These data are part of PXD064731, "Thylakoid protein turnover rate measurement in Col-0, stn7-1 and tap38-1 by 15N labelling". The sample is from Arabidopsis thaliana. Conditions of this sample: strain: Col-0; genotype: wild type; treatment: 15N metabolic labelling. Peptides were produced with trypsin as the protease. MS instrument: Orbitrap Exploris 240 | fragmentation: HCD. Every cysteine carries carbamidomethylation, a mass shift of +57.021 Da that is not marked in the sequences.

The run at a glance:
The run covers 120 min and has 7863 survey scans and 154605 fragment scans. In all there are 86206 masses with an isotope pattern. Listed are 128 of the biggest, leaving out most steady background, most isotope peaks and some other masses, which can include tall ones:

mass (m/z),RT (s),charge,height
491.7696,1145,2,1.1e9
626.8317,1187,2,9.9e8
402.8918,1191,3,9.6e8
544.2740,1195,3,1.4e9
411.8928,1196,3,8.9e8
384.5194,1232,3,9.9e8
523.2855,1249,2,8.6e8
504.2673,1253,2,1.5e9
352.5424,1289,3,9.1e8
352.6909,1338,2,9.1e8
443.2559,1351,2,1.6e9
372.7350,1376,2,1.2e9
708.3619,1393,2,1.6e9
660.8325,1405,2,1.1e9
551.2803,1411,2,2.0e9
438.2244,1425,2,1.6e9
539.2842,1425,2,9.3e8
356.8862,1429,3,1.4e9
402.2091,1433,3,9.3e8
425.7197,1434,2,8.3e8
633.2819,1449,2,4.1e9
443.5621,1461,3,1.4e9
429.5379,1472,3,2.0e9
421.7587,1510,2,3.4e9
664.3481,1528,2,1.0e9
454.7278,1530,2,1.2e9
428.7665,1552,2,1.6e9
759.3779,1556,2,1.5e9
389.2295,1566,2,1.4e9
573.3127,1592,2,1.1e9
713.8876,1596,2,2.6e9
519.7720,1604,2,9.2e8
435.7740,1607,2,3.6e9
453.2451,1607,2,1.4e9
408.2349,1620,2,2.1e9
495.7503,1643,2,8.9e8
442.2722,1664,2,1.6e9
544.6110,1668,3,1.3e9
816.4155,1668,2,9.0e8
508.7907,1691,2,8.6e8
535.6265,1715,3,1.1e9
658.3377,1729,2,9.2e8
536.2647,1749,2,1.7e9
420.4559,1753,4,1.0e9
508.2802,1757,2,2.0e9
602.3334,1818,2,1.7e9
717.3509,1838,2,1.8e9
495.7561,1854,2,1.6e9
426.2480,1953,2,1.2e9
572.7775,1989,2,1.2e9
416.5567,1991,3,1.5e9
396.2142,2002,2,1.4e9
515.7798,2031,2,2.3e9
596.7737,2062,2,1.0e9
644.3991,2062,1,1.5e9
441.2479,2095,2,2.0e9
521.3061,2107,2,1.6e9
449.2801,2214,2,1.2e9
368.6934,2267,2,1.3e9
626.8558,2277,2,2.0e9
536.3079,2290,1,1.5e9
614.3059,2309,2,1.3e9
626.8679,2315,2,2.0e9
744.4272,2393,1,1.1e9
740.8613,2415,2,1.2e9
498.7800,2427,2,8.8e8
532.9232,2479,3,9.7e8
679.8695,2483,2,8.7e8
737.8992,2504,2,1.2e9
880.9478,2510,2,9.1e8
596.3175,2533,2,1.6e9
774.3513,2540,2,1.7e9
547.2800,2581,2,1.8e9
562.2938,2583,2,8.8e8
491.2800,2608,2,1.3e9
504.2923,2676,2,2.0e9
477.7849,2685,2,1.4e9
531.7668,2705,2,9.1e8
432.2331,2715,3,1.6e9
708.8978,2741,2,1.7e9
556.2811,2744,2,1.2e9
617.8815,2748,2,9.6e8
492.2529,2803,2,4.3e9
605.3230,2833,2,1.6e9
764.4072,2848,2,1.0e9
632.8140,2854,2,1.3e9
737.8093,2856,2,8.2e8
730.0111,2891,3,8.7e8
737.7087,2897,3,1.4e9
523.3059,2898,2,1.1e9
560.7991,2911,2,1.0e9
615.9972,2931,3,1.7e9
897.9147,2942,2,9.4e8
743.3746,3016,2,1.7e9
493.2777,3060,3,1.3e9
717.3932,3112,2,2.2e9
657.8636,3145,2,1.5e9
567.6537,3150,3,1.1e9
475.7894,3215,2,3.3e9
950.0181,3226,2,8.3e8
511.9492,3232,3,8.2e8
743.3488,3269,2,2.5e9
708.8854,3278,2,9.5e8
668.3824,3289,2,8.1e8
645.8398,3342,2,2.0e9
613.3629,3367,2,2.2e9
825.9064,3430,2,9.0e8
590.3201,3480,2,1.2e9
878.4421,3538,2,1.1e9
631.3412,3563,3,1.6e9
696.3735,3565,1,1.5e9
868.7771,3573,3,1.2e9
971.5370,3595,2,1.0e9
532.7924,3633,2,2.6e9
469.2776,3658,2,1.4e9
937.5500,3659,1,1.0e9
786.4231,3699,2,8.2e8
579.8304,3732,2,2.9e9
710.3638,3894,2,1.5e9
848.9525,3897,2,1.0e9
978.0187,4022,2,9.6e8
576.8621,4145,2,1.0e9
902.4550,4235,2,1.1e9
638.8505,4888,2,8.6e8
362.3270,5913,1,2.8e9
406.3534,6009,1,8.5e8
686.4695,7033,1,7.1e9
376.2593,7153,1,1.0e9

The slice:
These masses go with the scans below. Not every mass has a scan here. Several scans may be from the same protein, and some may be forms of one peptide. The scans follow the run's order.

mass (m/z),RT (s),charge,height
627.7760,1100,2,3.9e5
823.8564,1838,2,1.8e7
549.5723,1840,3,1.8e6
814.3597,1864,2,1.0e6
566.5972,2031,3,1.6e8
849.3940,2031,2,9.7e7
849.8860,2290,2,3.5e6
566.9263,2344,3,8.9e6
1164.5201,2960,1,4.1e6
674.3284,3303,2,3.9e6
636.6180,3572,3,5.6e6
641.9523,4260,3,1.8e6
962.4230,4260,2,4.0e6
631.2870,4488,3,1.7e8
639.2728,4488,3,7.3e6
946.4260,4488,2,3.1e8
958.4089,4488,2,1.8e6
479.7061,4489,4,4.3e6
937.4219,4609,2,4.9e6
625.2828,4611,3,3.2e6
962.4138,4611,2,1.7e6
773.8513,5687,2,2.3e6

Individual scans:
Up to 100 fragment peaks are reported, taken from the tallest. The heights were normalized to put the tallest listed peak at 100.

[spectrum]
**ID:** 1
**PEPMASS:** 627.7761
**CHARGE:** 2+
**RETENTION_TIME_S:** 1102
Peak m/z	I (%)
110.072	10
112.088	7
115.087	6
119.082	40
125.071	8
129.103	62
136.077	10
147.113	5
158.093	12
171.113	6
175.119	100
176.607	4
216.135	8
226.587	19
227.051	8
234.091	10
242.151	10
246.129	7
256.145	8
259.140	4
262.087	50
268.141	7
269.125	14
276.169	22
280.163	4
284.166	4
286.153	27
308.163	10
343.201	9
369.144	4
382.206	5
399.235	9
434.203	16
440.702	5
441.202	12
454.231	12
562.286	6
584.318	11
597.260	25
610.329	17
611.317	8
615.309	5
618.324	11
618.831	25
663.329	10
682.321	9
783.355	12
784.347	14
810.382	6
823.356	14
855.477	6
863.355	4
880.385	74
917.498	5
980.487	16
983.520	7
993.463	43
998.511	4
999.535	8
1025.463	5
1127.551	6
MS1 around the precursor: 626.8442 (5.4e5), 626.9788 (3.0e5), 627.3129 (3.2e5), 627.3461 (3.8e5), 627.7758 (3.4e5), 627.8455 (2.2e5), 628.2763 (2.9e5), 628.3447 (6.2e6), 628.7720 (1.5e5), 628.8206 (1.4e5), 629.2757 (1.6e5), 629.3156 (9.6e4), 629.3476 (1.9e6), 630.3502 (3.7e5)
Matches:
#1 TCIGCTQCVR [0.99]
Peak identities: y1 at 175.12, y4 at 562.29, y5 at 663.33, y6 at 823.36, y7 at 880.39, y7²⁺ at 440.70, y8 at 993.46, b2 at 262.09, y1-NH3 at 158.09, y7-NH3 at 863.36, a2 at 234.09, imm. R-NH3 at 112.09

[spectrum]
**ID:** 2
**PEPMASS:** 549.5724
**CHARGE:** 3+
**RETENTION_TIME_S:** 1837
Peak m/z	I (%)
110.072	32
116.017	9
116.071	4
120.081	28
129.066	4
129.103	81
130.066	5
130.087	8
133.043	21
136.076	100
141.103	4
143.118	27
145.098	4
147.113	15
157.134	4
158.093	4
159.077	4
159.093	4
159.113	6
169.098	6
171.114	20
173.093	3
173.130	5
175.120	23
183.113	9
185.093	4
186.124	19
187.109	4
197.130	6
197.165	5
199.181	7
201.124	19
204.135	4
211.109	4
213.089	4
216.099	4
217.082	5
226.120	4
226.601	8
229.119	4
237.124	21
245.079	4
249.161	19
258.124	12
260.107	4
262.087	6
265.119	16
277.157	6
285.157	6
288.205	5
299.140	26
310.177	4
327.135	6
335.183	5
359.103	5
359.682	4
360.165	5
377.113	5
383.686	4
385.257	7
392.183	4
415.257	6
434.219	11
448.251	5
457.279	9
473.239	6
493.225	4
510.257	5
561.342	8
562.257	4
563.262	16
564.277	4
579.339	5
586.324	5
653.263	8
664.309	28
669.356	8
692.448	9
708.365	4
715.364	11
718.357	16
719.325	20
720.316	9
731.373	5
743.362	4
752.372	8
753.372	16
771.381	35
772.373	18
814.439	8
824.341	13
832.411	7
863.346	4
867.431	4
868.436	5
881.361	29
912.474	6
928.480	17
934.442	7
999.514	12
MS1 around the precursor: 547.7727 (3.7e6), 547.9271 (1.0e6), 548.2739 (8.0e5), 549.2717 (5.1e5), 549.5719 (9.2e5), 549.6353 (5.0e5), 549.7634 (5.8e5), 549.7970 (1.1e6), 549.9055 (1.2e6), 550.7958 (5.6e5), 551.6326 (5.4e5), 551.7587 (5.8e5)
Matches:
#1 IYDTCIGCTQ(deam)CVR [0.99]
Peak identities: y1 at 175.12, y3 at 434.22, y4 at 563.26, y5 at 664.31, y6 at 824.34, y7 at 881.36, b2 at 277.16, b3 at 392.18, b5 at 653.26, y1-NH3 at 158.09, y7-H2O at 863.35, a2 at 249.16, internal DTC-H2O at 359.10, internal DTC at 377.11, imm. C(cam) at 133.04, imm. Y at 136.08

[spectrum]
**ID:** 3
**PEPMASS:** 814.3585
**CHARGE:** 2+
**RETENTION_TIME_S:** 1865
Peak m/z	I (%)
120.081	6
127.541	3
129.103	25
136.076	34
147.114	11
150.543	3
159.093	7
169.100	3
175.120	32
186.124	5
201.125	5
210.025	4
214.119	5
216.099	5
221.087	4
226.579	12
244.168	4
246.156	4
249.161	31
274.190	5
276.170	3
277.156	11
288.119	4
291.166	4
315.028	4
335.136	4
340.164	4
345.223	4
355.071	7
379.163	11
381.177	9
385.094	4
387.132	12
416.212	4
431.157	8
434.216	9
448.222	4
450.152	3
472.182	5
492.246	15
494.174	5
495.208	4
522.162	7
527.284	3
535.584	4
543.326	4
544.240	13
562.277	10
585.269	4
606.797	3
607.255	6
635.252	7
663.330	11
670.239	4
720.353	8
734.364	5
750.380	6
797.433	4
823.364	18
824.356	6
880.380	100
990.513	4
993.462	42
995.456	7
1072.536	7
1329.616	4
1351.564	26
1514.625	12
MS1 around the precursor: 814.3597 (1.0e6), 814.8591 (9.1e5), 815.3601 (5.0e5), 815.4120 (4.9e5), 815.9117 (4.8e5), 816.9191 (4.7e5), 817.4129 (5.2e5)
Compared with scan 2, the neutral mass is about 18.99 Da lighter. Shared peaks include scan 2's b2, y1 and y3.
Matches:
#1 IYD(-h2o)TCIGCTQCVR [0.75]
#2 IYDT(-h2o)CIGCTQCVR [0.15]
Peak identities, taking the likeliest candidate: y1 at 175.12, y2 at 274.19, y3 at 434.22, y4 at 562.28, y5 at 663.33, y6 at 823.36, y7 at 880.38, y8 at 993.46, y11 at 1351.56, y12 at 1514.63, b2 at 277.16, b5 at 635.25, y3-H2O at 416.21, a2 at 249.16, a5 at 607.26, imm. Y at 136.08

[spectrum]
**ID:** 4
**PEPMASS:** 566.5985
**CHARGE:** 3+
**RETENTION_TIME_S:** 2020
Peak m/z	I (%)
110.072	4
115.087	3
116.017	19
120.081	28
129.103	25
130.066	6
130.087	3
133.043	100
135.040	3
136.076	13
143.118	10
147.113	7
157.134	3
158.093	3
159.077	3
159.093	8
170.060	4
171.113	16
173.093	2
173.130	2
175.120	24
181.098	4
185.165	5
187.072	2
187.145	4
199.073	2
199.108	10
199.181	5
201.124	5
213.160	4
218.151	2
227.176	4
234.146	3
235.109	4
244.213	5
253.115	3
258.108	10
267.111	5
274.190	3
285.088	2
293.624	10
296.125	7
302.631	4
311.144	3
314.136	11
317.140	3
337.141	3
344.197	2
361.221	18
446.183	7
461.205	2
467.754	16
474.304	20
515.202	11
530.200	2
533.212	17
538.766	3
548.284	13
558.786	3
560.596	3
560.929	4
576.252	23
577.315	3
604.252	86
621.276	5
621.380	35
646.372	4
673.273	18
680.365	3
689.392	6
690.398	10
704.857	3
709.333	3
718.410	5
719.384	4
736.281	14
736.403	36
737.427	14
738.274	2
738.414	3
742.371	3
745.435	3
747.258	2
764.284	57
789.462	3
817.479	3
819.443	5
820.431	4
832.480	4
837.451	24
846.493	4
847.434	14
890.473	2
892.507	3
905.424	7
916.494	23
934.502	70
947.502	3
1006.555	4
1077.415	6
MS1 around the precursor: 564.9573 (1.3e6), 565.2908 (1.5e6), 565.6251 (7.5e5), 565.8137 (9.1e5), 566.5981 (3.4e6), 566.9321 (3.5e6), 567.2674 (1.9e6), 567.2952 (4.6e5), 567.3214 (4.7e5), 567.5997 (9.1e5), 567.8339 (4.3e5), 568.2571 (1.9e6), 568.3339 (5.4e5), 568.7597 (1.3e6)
Matches:
#1 RCESACPTDFLSVR [0.99]
Peak identities: y1 at 175.12, y2 at 274.19, y3 at 361.22, y4 at 474.30, y5 at 621.38, y6 at 736.40, y7 at 837.45, y8 at 934.50, y8²⁺ at 467.75, b2 at 317.14, b3 at 446.18, b4 at 533.21, b4²⁺ at 267.11, b5 at 604.25, b5²⁺ at 302.63, b6 at 764.28, b9 at 1077.42, y1-NH3 at 158.09, y3-NH3 at 344.20, y7-H2O at 819.44, y7-NH3 at 820.43, y8-H2O at 916.49, y9-H2O²⁺ at 538.77, b4-H2O at 515.20, b4-H2O²⁺ at 258.11, b5-H2O²⁺ at 293.62, b6-NH3 at 747.26, b9-H2O²⁺ at 530.20, p-H2O³⁺ at 560.60, internal SA at 159.08, internal PT-CO at 171.11, internal LS-CO at 173.13, internal PT-H2O at 181.10, internal PT at 199.11, internal LS at 201.12, internal PTD-H2O at 296.13, internal PTD at 314.14, internal PTDF at 461.21, imm. F at 120.08, imm. C(cam) at 133.04, p-H2O³⁺ 13C at 560.93

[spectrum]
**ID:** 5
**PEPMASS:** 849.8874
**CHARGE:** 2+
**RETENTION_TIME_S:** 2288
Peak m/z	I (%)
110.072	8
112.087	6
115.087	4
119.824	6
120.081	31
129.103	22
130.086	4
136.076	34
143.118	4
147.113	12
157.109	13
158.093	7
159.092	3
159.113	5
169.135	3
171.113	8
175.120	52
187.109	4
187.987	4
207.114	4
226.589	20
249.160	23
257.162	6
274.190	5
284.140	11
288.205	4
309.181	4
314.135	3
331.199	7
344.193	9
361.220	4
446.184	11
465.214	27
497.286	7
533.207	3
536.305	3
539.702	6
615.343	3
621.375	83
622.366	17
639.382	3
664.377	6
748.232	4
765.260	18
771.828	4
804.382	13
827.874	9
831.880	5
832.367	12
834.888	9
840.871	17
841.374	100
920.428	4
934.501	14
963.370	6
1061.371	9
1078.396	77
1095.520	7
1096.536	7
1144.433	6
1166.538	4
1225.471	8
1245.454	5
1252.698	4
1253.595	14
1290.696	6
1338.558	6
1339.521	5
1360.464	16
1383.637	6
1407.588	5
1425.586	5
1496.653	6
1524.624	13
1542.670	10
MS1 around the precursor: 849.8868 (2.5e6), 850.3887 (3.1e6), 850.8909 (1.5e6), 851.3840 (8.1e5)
Matches: unknown

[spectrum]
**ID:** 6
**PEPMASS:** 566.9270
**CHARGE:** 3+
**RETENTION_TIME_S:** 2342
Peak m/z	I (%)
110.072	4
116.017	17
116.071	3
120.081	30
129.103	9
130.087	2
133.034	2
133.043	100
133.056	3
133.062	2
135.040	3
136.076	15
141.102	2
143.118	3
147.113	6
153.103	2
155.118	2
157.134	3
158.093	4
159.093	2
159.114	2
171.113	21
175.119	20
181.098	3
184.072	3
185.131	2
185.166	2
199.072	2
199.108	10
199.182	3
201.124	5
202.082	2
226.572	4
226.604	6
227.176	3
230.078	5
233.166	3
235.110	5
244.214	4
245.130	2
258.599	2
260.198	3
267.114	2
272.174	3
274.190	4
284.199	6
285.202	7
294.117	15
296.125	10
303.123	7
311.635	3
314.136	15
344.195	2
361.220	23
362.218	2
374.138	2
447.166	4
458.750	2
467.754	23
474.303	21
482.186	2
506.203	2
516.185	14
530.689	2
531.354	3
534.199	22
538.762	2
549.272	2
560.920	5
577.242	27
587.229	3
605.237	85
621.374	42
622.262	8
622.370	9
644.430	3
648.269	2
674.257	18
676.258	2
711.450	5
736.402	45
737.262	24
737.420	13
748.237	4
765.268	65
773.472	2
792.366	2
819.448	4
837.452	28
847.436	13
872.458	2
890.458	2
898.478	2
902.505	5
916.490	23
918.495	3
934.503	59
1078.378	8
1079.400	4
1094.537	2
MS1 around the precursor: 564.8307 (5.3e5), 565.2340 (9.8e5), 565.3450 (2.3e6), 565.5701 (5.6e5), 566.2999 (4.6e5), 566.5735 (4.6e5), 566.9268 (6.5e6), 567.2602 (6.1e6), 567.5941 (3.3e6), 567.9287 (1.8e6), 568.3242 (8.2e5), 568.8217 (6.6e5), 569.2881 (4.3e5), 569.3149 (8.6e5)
Matches: no confident match

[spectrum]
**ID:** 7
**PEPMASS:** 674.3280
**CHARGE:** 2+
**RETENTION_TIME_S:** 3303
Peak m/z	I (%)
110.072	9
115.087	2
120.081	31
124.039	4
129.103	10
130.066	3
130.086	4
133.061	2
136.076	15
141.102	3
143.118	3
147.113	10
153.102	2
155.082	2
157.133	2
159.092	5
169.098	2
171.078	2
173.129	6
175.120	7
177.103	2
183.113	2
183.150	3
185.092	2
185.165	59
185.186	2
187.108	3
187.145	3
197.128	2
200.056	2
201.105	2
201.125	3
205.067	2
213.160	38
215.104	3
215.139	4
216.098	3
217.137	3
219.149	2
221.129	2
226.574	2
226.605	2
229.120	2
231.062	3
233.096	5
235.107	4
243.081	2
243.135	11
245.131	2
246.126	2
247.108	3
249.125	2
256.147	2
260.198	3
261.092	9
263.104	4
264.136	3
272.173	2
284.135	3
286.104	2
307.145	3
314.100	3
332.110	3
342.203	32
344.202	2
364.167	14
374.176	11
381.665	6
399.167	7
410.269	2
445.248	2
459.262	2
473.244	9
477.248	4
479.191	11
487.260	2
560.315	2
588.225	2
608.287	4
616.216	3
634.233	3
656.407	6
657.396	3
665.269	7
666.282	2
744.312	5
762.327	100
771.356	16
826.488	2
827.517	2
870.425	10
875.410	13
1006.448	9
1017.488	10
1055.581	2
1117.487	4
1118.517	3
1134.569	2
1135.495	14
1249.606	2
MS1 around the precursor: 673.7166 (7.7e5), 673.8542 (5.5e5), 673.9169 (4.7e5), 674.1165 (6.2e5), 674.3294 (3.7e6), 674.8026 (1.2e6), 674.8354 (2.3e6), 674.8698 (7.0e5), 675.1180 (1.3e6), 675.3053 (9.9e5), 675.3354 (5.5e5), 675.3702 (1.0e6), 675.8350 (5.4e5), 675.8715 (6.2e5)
Matches:
#1 VLEMIPWDGCK [0.99]
Peak identities: y1 at 147.11, y2 at 307.15, y3 at 364.17, y4 at 479.19, y5 at 665.27, y6 at 762.33, y6²⁺ at 381.67, y7 at 875.41, y8 at 1006.45, y9 at 1135.50, b2 at 213.16, b3 at 342.20, b4 at 473.24, y1-H2O at 129.10, y1-NH3 at 130.09, y6-H2O at 744.31, y9-H2O at 1117.49, a2 at 185.17, a4 at 445.25, internal LE-CO at 215.14, internal MI-CO at 217.14, internal EM-CO at 233.10, internal EM-H2O at 243.08, internal LE at 243.14, internal MI at 245.13, internal EM at 261.09, internal LEM at 374.18, internal PWD at 399.17, internal LEMI at 487.26, internal PWDGC at 616.22, imm. W at 159.09

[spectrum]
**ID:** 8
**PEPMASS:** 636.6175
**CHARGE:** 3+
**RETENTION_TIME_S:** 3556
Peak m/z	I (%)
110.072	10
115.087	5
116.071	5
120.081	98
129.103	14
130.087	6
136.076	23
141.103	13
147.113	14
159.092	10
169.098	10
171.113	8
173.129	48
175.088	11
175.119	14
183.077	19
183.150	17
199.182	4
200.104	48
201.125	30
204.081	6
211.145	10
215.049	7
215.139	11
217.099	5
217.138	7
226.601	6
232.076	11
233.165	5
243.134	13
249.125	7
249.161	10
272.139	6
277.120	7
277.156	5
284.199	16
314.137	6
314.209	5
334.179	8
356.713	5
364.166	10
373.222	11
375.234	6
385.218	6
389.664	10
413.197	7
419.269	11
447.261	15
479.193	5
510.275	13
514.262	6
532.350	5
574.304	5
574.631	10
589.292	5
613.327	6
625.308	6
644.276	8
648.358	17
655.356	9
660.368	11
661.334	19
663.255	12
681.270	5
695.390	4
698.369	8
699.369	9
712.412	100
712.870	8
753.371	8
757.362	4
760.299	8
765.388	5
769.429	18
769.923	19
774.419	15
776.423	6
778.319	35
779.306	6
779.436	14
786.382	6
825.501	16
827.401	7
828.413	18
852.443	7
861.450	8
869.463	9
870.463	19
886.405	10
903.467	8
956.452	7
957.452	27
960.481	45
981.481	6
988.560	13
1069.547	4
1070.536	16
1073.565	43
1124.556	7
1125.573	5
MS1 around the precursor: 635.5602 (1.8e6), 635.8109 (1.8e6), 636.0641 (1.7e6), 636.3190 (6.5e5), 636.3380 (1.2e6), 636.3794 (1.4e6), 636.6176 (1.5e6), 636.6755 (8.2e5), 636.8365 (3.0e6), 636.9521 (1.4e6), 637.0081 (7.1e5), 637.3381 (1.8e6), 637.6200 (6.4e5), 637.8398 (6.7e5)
Matches:
#1 ACPTDVLEMIPW(ox)DGCK [0.40]
#2 none of these [0.60]
Peak identities: y1 at 147.11, y3 at 364.17, y4 at 479.19, y5 at 681.27, y6 at 778.32, y6²⁺ at 389.66, b2 at 232.08, b6 at 644.28, b7 at 757.36, b8 at 886.41, y1-H2O at 129.10, y1-NH3 at 130.09, y5-H2O at 663.26, y6-H2O at 760.30, a2 at 204.08, imm. W at 159.09

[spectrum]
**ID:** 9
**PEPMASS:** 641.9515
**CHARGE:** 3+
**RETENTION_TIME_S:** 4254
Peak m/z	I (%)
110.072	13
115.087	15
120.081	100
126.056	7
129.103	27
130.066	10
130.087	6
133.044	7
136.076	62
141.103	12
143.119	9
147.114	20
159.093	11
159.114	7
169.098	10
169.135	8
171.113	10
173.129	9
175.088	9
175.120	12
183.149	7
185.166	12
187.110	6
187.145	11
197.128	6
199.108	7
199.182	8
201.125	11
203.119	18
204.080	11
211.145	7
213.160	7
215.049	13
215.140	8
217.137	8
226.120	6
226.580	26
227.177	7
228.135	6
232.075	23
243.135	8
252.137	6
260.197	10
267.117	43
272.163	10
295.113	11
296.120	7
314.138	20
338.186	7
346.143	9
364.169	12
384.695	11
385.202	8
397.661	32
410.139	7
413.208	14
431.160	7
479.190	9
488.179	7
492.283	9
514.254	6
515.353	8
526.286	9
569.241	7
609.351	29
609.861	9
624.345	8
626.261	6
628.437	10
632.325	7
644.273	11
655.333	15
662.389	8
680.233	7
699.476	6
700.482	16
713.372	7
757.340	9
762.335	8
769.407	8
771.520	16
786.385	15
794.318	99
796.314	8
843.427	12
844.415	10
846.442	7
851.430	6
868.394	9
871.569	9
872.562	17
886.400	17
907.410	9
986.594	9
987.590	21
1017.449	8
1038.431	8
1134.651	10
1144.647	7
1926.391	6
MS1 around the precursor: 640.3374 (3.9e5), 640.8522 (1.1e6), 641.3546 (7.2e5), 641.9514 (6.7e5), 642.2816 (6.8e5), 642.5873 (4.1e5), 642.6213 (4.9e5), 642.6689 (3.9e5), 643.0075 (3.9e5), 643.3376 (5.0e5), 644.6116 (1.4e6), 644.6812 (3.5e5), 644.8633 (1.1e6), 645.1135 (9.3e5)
Against scan 7, the neutral mass is about 576.19 Da heavier. The peaks in common include scan 7's y1, y3 and y4.
Matches:
#1 ACPTDVLEMIPW(diox)DGCK [0.90]
Peak identities: y1 at 147.11, y3 at 364.17, y4 at 479.19, y6 at 794.32, y6²⁺ at 397.66, y7 at 907.41, y8 at 1038.43, b2 at 232.08, b6 at 644.27, b7 at 757.34, b8 at 886.40, b9 at 1017.45, y1-H2O at 129.10, y1-NH3 at 130.09, y5-NH3 at 680.23, b6-H2O at 626.26, b8-H2O at 868.39, a2 at 204.08, internal PTD at 314.14, internal PTDV at 413.21, internal PW(diox)D at 431.16, internal PW(diox)DG at 488.18, internal PTDVL at 526.29, internal PTDVLE at 655.33, imm. C(cam) at 133.04, imm. W at 159.09

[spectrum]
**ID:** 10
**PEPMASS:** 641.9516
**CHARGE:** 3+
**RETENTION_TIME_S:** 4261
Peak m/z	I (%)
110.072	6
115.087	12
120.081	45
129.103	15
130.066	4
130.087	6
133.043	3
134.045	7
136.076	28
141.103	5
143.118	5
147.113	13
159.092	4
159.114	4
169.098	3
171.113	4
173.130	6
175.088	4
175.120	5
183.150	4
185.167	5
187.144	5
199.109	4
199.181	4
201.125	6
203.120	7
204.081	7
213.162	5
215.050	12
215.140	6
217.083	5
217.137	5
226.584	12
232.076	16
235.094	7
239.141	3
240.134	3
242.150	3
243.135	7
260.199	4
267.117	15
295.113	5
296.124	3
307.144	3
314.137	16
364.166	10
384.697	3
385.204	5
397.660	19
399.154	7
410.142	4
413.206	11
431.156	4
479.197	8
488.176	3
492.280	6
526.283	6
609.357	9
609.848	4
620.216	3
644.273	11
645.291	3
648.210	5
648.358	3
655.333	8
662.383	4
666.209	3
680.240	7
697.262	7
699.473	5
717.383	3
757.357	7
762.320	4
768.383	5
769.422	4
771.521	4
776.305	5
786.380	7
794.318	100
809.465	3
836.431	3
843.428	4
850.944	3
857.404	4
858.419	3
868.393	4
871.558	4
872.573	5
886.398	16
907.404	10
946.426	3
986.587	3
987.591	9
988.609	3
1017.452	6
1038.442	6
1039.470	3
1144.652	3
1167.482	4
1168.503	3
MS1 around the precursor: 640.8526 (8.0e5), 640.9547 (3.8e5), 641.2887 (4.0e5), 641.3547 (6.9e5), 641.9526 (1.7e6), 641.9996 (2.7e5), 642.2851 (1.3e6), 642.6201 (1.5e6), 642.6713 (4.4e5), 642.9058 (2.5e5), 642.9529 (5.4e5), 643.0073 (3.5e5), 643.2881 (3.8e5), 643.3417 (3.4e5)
The same precursor as scan 9 and at about the same time. Shared peaks include scan 9's b9, y1, y3, y4, y6, y6²⁺, y7 and y8.
Matches:
#1 ACPTDVLEMIPW(diox)DGCK [0.90]
Peak identities: y1 at 147.11, y2 at 307.14, y3 at 364.17, y4 at 479.20, y5 at 697.26, y6 at 794.32, y6²⁺ at 397.66, y7 at 907.40, y8 at 1038.44, y9 at 1167.48, b2 at 232.08, b6 at 644.27, b7 at 757.36, b8 at 886.40, b9 at 1017.45, y1-H2O at 129.10, y1-NH3 at 130.09, y5-NH3 at 680.24, y6-H2O at 776.31, b8-H2O at 868.39, a2 at 204.08, internal PTD-H2O at 296.12, internal PTD at 314.14, internal PTDV at 413.21, internal PW(diox)D at 431.16, internal PW(diox)DG at 488.18, internal PW(diox)DGC at 648.21, internal PTDVLE at 655.33, imm. C(cam) at 133.04, imm. W at 159.09

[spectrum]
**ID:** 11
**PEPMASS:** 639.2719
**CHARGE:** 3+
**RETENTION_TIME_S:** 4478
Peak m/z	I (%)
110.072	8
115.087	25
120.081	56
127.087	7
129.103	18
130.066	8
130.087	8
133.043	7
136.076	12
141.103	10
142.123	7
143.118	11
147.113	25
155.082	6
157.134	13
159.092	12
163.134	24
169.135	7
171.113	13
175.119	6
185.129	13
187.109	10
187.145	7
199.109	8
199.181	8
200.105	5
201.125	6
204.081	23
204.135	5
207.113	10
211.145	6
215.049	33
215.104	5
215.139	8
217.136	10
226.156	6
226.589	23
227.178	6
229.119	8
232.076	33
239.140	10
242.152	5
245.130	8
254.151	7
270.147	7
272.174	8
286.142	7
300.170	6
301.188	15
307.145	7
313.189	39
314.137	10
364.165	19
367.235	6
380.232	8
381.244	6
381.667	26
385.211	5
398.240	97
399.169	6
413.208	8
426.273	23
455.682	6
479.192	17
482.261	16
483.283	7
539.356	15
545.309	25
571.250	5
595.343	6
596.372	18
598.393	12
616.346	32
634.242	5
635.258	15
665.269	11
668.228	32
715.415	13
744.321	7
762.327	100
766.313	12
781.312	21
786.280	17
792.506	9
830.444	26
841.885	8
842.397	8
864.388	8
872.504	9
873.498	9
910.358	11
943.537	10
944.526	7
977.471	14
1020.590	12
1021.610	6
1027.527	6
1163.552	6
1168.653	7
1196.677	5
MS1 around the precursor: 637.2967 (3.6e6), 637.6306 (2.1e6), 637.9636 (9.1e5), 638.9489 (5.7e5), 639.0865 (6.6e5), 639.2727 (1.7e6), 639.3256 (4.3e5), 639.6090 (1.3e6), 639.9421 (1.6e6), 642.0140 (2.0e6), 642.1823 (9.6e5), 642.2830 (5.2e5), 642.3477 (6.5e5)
Against scan 9, this peptide measures about 8.04 Da lighter. Shared peaks include that scan's b2, y1, y3 and y4.
Matches:
#1 ACPTDVLEMIPWDGCK with an aluminium ion in place of three protons (+23.958 Da) (unlocalised) [0.90]
Peak identities: y1 at 147.11, y2 at 307.15, y3 at 364.17, y4 at 479.19, y5 at 665.27, y6 at 762.33, y6²⁺ at 381.67, b2 at 232.08, b6 at 668.23, b7 at 781.31, b8 at 910.36, y1-H2O at 129.10, y1-NH3 at 130.09, y6-H2O at 744.32, a2 at 204.08, internal PWD at 399.17, imm. C(cam) at 133.04, imm. W at 159.09

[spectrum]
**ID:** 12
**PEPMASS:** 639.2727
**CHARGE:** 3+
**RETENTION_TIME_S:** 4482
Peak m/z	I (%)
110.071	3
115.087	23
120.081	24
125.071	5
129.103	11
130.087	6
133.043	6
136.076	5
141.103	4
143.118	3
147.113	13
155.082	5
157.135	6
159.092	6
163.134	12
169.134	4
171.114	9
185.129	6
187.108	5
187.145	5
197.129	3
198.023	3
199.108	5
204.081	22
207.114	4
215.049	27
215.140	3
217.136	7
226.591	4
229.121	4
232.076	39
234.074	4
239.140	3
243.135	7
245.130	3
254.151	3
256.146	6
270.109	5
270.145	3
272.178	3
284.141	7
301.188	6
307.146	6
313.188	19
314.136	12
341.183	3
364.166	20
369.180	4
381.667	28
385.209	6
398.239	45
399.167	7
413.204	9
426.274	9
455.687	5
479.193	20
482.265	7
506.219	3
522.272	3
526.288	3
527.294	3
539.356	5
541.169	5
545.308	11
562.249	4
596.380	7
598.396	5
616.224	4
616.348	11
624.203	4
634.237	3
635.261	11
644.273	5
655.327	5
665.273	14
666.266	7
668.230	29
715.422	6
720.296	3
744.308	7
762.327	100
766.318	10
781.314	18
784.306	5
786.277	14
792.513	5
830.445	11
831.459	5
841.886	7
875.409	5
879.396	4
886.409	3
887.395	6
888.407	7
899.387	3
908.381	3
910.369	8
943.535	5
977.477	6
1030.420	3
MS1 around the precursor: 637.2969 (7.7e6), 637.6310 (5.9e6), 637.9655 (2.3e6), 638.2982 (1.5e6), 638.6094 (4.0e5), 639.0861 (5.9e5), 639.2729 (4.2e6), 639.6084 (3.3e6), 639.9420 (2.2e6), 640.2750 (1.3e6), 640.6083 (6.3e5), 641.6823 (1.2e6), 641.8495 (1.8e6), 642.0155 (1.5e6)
The same precursor as scan 11 and at about the same time. Recurring here: that scan's b7, y1, y2, y3, y4, y5, y6 and y6²⁺.
Matches:
#1 ACPTDVLEMIPWDGCK with an aluminium ion in place of three protons (+23.958 Da) (unlocalised) [0.90]
Peak identities: y1 at 147.11, y2 at 307.15, y3 at 364.17, y4 at 479.19, y5 at 665.27, y6 at 762.33, y6²⁺ at 381.67, y7 at 875.41, y14³⁺ at 562.25, b2 at 232.08, b6 at 668.23, b7 at 781.31, y1-H2O at 129.10, y1-NH3 at 130.09, y6-H2O at 744.31, a2 at 204.08, internal PWD at 399.17, internal PWDGC at 616.22, imm. C(cam) at 133.04, imm. W at 159.09

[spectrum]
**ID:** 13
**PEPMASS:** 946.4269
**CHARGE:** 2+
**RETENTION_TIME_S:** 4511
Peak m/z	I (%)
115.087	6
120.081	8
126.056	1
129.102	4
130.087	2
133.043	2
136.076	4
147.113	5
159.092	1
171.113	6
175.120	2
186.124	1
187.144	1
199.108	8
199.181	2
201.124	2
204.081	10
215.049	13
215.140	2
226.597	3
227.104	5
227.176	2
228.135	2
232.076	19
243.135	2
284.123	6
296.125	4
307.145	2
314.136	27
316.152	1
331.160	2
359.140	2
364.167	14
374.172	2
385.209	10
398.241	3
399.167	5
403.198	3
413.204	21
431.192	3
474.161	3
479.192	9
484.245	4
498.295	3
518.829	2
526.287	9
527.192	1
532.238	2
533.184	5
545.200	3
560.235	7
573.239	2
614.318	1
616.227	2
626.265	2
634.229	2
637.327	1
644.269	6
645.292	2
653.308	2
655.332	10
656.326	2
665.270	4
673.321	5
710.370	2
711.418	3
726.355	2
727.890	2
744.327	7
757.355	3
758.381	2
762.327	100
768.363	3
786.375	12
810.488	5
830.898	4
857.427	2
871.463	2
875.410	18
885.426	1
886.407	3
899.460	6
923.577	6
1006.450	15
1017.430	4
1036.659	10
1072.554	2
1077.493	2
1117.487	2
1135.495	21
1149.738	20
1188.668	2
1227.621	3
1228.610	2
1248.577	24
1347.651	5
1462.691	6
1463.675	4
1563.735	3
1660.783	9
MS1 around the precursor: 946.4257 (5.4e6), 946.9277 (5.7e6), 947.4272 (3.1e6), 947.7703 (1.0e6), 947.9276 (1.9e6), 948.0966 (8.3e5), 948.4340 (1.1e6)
Against scan 11, the neutral mass is about 23.95 Da lighter. Recurring here: scan 11's b2, y1, y2, y3, y4, y5 and y6. Moved by the same mass: that scan's b6 to 644.27, b7 to 757.36, b8 to 886.41.
Matches:
#1 ACPTDVLEMIPWDGCK [0.99]
Peak identities: y1 at 147.11, y2 at 307.15, y3 at 364.17, y4 at 479.19, y5 at 665.27, y6 at 762.33, y7 at 875.41, y8 at 1006.45, y9 at 1135.50, y10 at 1248.58, y11 at 1347.65, y12 at 1462.69, y13 at 1563.74, y14 at 1660.78, y14²⁺ at 830.90, b2 at 232.08, b5 at 545.20, b6 at 644.27, b7 at 757.36, b8 at 886.41, b9 at 1017.43, y1-H2O at 129.10, y1-NH3 at 130.09, y6-H2O at 744.33, y9-H2O at 1117.49, b5-H2O at 527.19, b6-H2O at 626.27, a2 at 204.08, internal PT-CO at 171.11, internal PT at 199.11, internal LE-CO at 215.14, internal LE at 243.14, internal PTD-H2O at 296.13, internal PTD at 314.14, internal TDV at 316.15, internal CPT at 359.14, internal PWD at 399.17, internal PTDV at 413.20, internal PTDVL at 526.29, internal PTDVLE at 655.33, imm. C(cam) at 133.04, imm. W at 159.09

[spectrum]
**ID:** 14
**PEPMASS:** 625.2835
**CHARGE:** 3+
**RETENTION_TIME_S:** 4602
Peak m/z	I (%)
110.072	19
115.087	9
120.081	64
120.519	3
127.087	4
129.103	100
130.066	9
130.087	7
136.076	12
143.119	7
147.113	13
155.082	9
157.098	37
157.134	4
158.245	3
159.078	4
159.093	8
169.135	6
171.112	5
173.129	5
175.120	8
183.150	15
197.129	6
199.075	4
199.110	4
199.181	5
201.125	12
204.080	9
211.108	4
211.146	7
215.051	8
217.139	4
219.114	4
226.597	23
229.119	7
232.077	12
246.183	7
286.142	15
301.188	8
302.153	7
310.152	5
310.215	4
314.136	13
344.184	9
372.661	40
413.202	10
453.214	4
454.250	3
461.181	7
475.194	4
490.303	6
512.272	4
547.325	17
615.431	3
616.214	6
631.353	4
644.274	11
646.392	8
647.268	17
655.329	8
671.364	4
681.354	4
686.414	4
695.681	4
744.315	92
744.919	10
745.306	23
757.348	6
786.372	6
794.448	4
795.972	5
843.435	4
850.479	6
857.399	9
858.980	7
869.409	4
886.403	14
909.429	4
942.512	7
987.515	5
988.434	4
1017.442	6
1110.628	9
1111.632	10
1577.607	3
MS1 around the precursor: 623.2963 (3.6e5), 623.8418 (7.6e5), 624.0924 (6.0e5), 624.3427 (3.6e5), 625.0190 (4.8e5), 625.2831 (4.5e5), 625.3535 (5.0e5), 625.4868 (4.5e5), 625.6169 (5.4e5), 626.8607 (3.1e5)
Relative to scan 13, this peptide measures about 18.01 Da lighter. Recurring here: scan 13's b2, b6, b7, b8, b9 and y1. Shifted by that mass: scan 13's y4 to 461.18, y5 to 647.27, y6 to 744.32, y7 to 857.40, y8 to 988.43.
Matches:
#1 ACPTDVLEMIPWD(-h2o)GCK [0.85]
#2 none of these [0.15]
Peak identities: y1 at 147.11, y4 at 461.18, y5 at 647.27, y6 at 744.32, y6²⁺ at 372.66, y7 at 857.40, y8 at 988.43, b2 at 232.08, b6 at 644.27, b7 at 757.35, b8 at 886.40, b9 at 1017.44, y1-H2O at 129.10, y1-NH3 at 130.09, a2 at 204.08, internal PTD at 314.14, internal PTDV at 413.20, internal PTDVLE at 655.33, imm. W at 159.09

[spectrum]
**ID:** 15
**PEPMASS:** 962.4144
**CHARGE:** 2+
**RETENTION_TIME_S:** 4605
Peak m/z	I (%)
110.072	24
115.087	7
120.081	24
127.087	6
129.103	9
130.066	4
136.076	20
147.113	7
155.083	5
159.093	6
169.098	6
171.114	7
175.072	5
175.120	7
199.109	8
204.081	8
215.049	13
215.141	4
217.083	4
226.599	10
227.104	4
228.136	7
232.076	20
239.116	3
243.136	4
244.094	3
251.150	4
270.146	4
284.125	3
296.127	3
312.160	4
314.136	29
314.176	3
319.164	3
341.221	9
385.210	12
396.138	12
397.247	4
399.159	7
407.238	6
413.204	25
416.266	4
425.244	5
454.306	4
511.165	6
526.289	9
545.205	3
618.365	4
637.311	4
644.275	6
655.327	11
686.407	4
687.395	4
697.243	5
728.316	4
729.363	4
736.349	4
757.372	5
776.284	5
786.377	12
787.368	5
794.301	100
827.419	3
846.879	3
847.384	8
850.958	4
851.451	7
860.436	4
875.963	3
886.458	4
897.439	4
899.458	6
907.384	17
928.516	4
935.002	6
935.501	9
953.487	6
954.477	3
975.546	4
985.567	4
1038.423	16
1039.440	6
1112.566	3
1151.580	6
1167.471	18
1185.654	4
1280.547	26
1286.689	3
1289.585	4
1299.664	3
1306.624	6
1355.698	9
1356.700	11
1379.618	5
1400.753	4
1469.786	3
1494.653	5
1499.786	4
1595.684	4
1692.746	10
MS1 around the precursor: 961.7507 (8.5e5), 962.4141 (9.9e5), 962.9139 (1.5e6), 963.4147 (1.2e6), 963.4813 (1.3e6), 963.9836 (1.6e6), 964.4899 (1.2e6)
Same neutral mass as scan 9, in a different charge state, but 6 min later. The peaks in common include that scan's b2, b6, y1, y6 and y8.
Matches:
#1 ACPTDVLEMIPW(diox)DGCK [0.85]
#2 none of these [0.15]
Peak identities: y1 at 147.11, y5 at 697.24, y6 at 794.30, y7 at 907.38, y8 at 1038.42, y9 at 1167.47, y10 at 1280.55, y11 at 1379.62, y12 at 1494.65, y13 at 1595.68, y14 at 1692.75, y14²⁺ at 846.88, b2 at 232.08, b5 at 545.21, b6 at 644.28, y1-H2O at 129.10, y6-H2O at 776.28, a2 at 204.08, internal PTDVLE at 655.33, imm. W at 159.09

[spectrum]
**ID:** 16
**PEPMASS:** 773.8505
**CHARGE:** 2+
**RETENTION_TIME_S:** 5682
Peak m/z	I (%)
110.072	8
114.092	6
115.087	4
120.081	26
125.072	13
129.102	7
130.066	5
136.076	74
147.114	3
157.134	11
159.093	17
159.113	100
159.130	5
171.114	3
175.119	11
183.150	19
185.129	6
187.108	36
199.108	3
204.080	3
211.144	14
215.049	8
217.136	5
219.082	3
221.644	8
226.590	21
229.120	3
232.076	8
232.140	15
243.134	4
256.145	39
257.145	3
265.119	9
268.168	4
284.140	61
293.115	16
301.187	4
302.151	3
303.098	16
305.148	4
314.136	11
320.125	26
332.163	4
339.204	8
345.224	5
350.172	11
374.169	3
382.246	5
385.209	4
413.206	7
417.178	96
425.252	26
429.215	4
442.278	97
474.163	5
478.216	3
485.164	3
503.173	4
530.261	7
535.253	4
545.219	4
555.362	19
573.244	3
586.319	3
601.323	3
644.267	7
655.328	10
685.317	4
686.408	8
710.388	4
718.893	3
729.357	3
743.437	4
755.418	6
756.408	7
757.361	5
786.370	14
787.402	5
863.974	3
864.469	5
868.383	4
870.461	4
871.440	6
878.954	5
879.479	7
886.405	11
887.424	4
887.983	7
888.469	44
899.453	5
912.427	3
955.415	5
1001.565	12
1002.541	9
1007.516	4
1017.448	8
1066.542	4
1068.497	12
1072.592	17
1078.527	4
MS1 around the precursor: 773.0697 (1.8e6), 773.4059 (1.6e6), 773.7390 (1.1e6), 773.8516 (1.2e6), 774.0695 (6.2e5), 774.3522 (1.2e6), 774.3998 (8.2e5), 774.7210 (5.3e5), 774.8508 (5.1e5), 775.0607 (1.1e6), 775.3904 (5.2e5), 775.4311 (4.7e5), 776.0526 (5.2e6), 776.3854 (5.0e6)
Relative to scan 13, this peptide measures about 345.15 Da lighter. The peaks in common include that scan's b2, b6, b7, b8 and b9. Moved by the same mass: that scan's y5 to 320.13 (y2 here), y6 to 417.18 (y3 here), y7 to 530.26 (y4 here).
Matches:
#1 ACPTDVLEMIPWD [0.99]
Peak identities: y2 at 320.13, y3 at 417.18, y4 at 530.26, b2 at 232.08, b6 at 644.27, b7 at 757.36, b8 at 886.41, b9 at 1017.45, b8-H2O at 868.38, a2 at 204.08, a7 at 729.36, imm. W at 159.09

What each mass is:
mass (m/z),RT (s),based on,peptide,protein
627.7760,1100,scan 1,TCIGCTQCVR,psaC
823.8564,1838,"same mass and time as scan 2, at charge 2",IYDTCIGCTQ(deam)CVR,psaC
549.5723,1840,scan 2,IYDTCIGCTQ(deam)CVR,psaC
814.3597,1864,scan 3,IYD(-h2o)TCIGCTQCVR (site uncertain),psaC
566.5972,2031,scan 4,RCESACPTDFLSVR,psaC
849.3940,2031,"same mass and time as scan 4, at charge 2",RCESACPTDFLSVR,psaC
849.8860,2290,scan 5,unknown,-
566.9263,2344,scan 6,unknown,-
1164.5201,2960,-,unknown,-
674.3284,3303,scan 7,VLEMIPWDGCK,psaC
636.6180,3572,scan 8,ACPTDVLEMIPW(ox)DGCK (only a guess),"psaC, if the peptide is right"
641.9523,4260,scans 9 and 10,ACPTDVLEMIPW(diox)DGCK,psaC
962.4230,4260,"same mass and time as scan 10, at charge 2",ACPTDVLEMIPW(diox)DGCK,psaC
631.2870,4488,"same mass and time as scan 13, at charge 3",ACPTDVLEMIPWDGCK,psaC
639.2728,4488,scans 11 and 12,ACPTDVLEMIPWDGCK with an aluminium ion in place of three protons (+23.958 Da); the site is not settled,psaC
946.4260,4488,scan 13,ACPTDVLEMIPWDGCK,psaC
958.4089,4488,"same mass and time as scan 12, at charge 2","ACPTDVLEMIPWDGCK plus an aluminium ion in place of three protons (+23.958 Da), site not determined",psaC
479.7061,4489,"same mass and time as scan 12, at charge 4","ACPTDVLEMIPWDGCK and an aluminium ion in place of three protons (+23.958 Da), position not fixed by the fragments",psaC
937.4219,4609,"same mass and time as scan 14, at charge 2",ACPTDVLEMIPWD(-h2o)GCK,psaC
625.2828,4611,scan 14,ACPTDVLEMIPWD(-h2o)GCK,psaC
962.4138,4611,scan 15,ACPTDVLEMIPW(diox)DGCK,psaC
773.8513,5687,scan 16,ACPTDVLEMIPWD,psaC

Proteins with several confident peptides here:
- Scans 1, 2, 3, 4, 7, 9, 10, 11, 12, 13, 14, 15 and 16: 6 peptides of Photosystem I iron-sulfur center (psaC, P62090). These scans cover residues 7-35 and 53-66 of its 81 residues. Scan 8 may belong here too.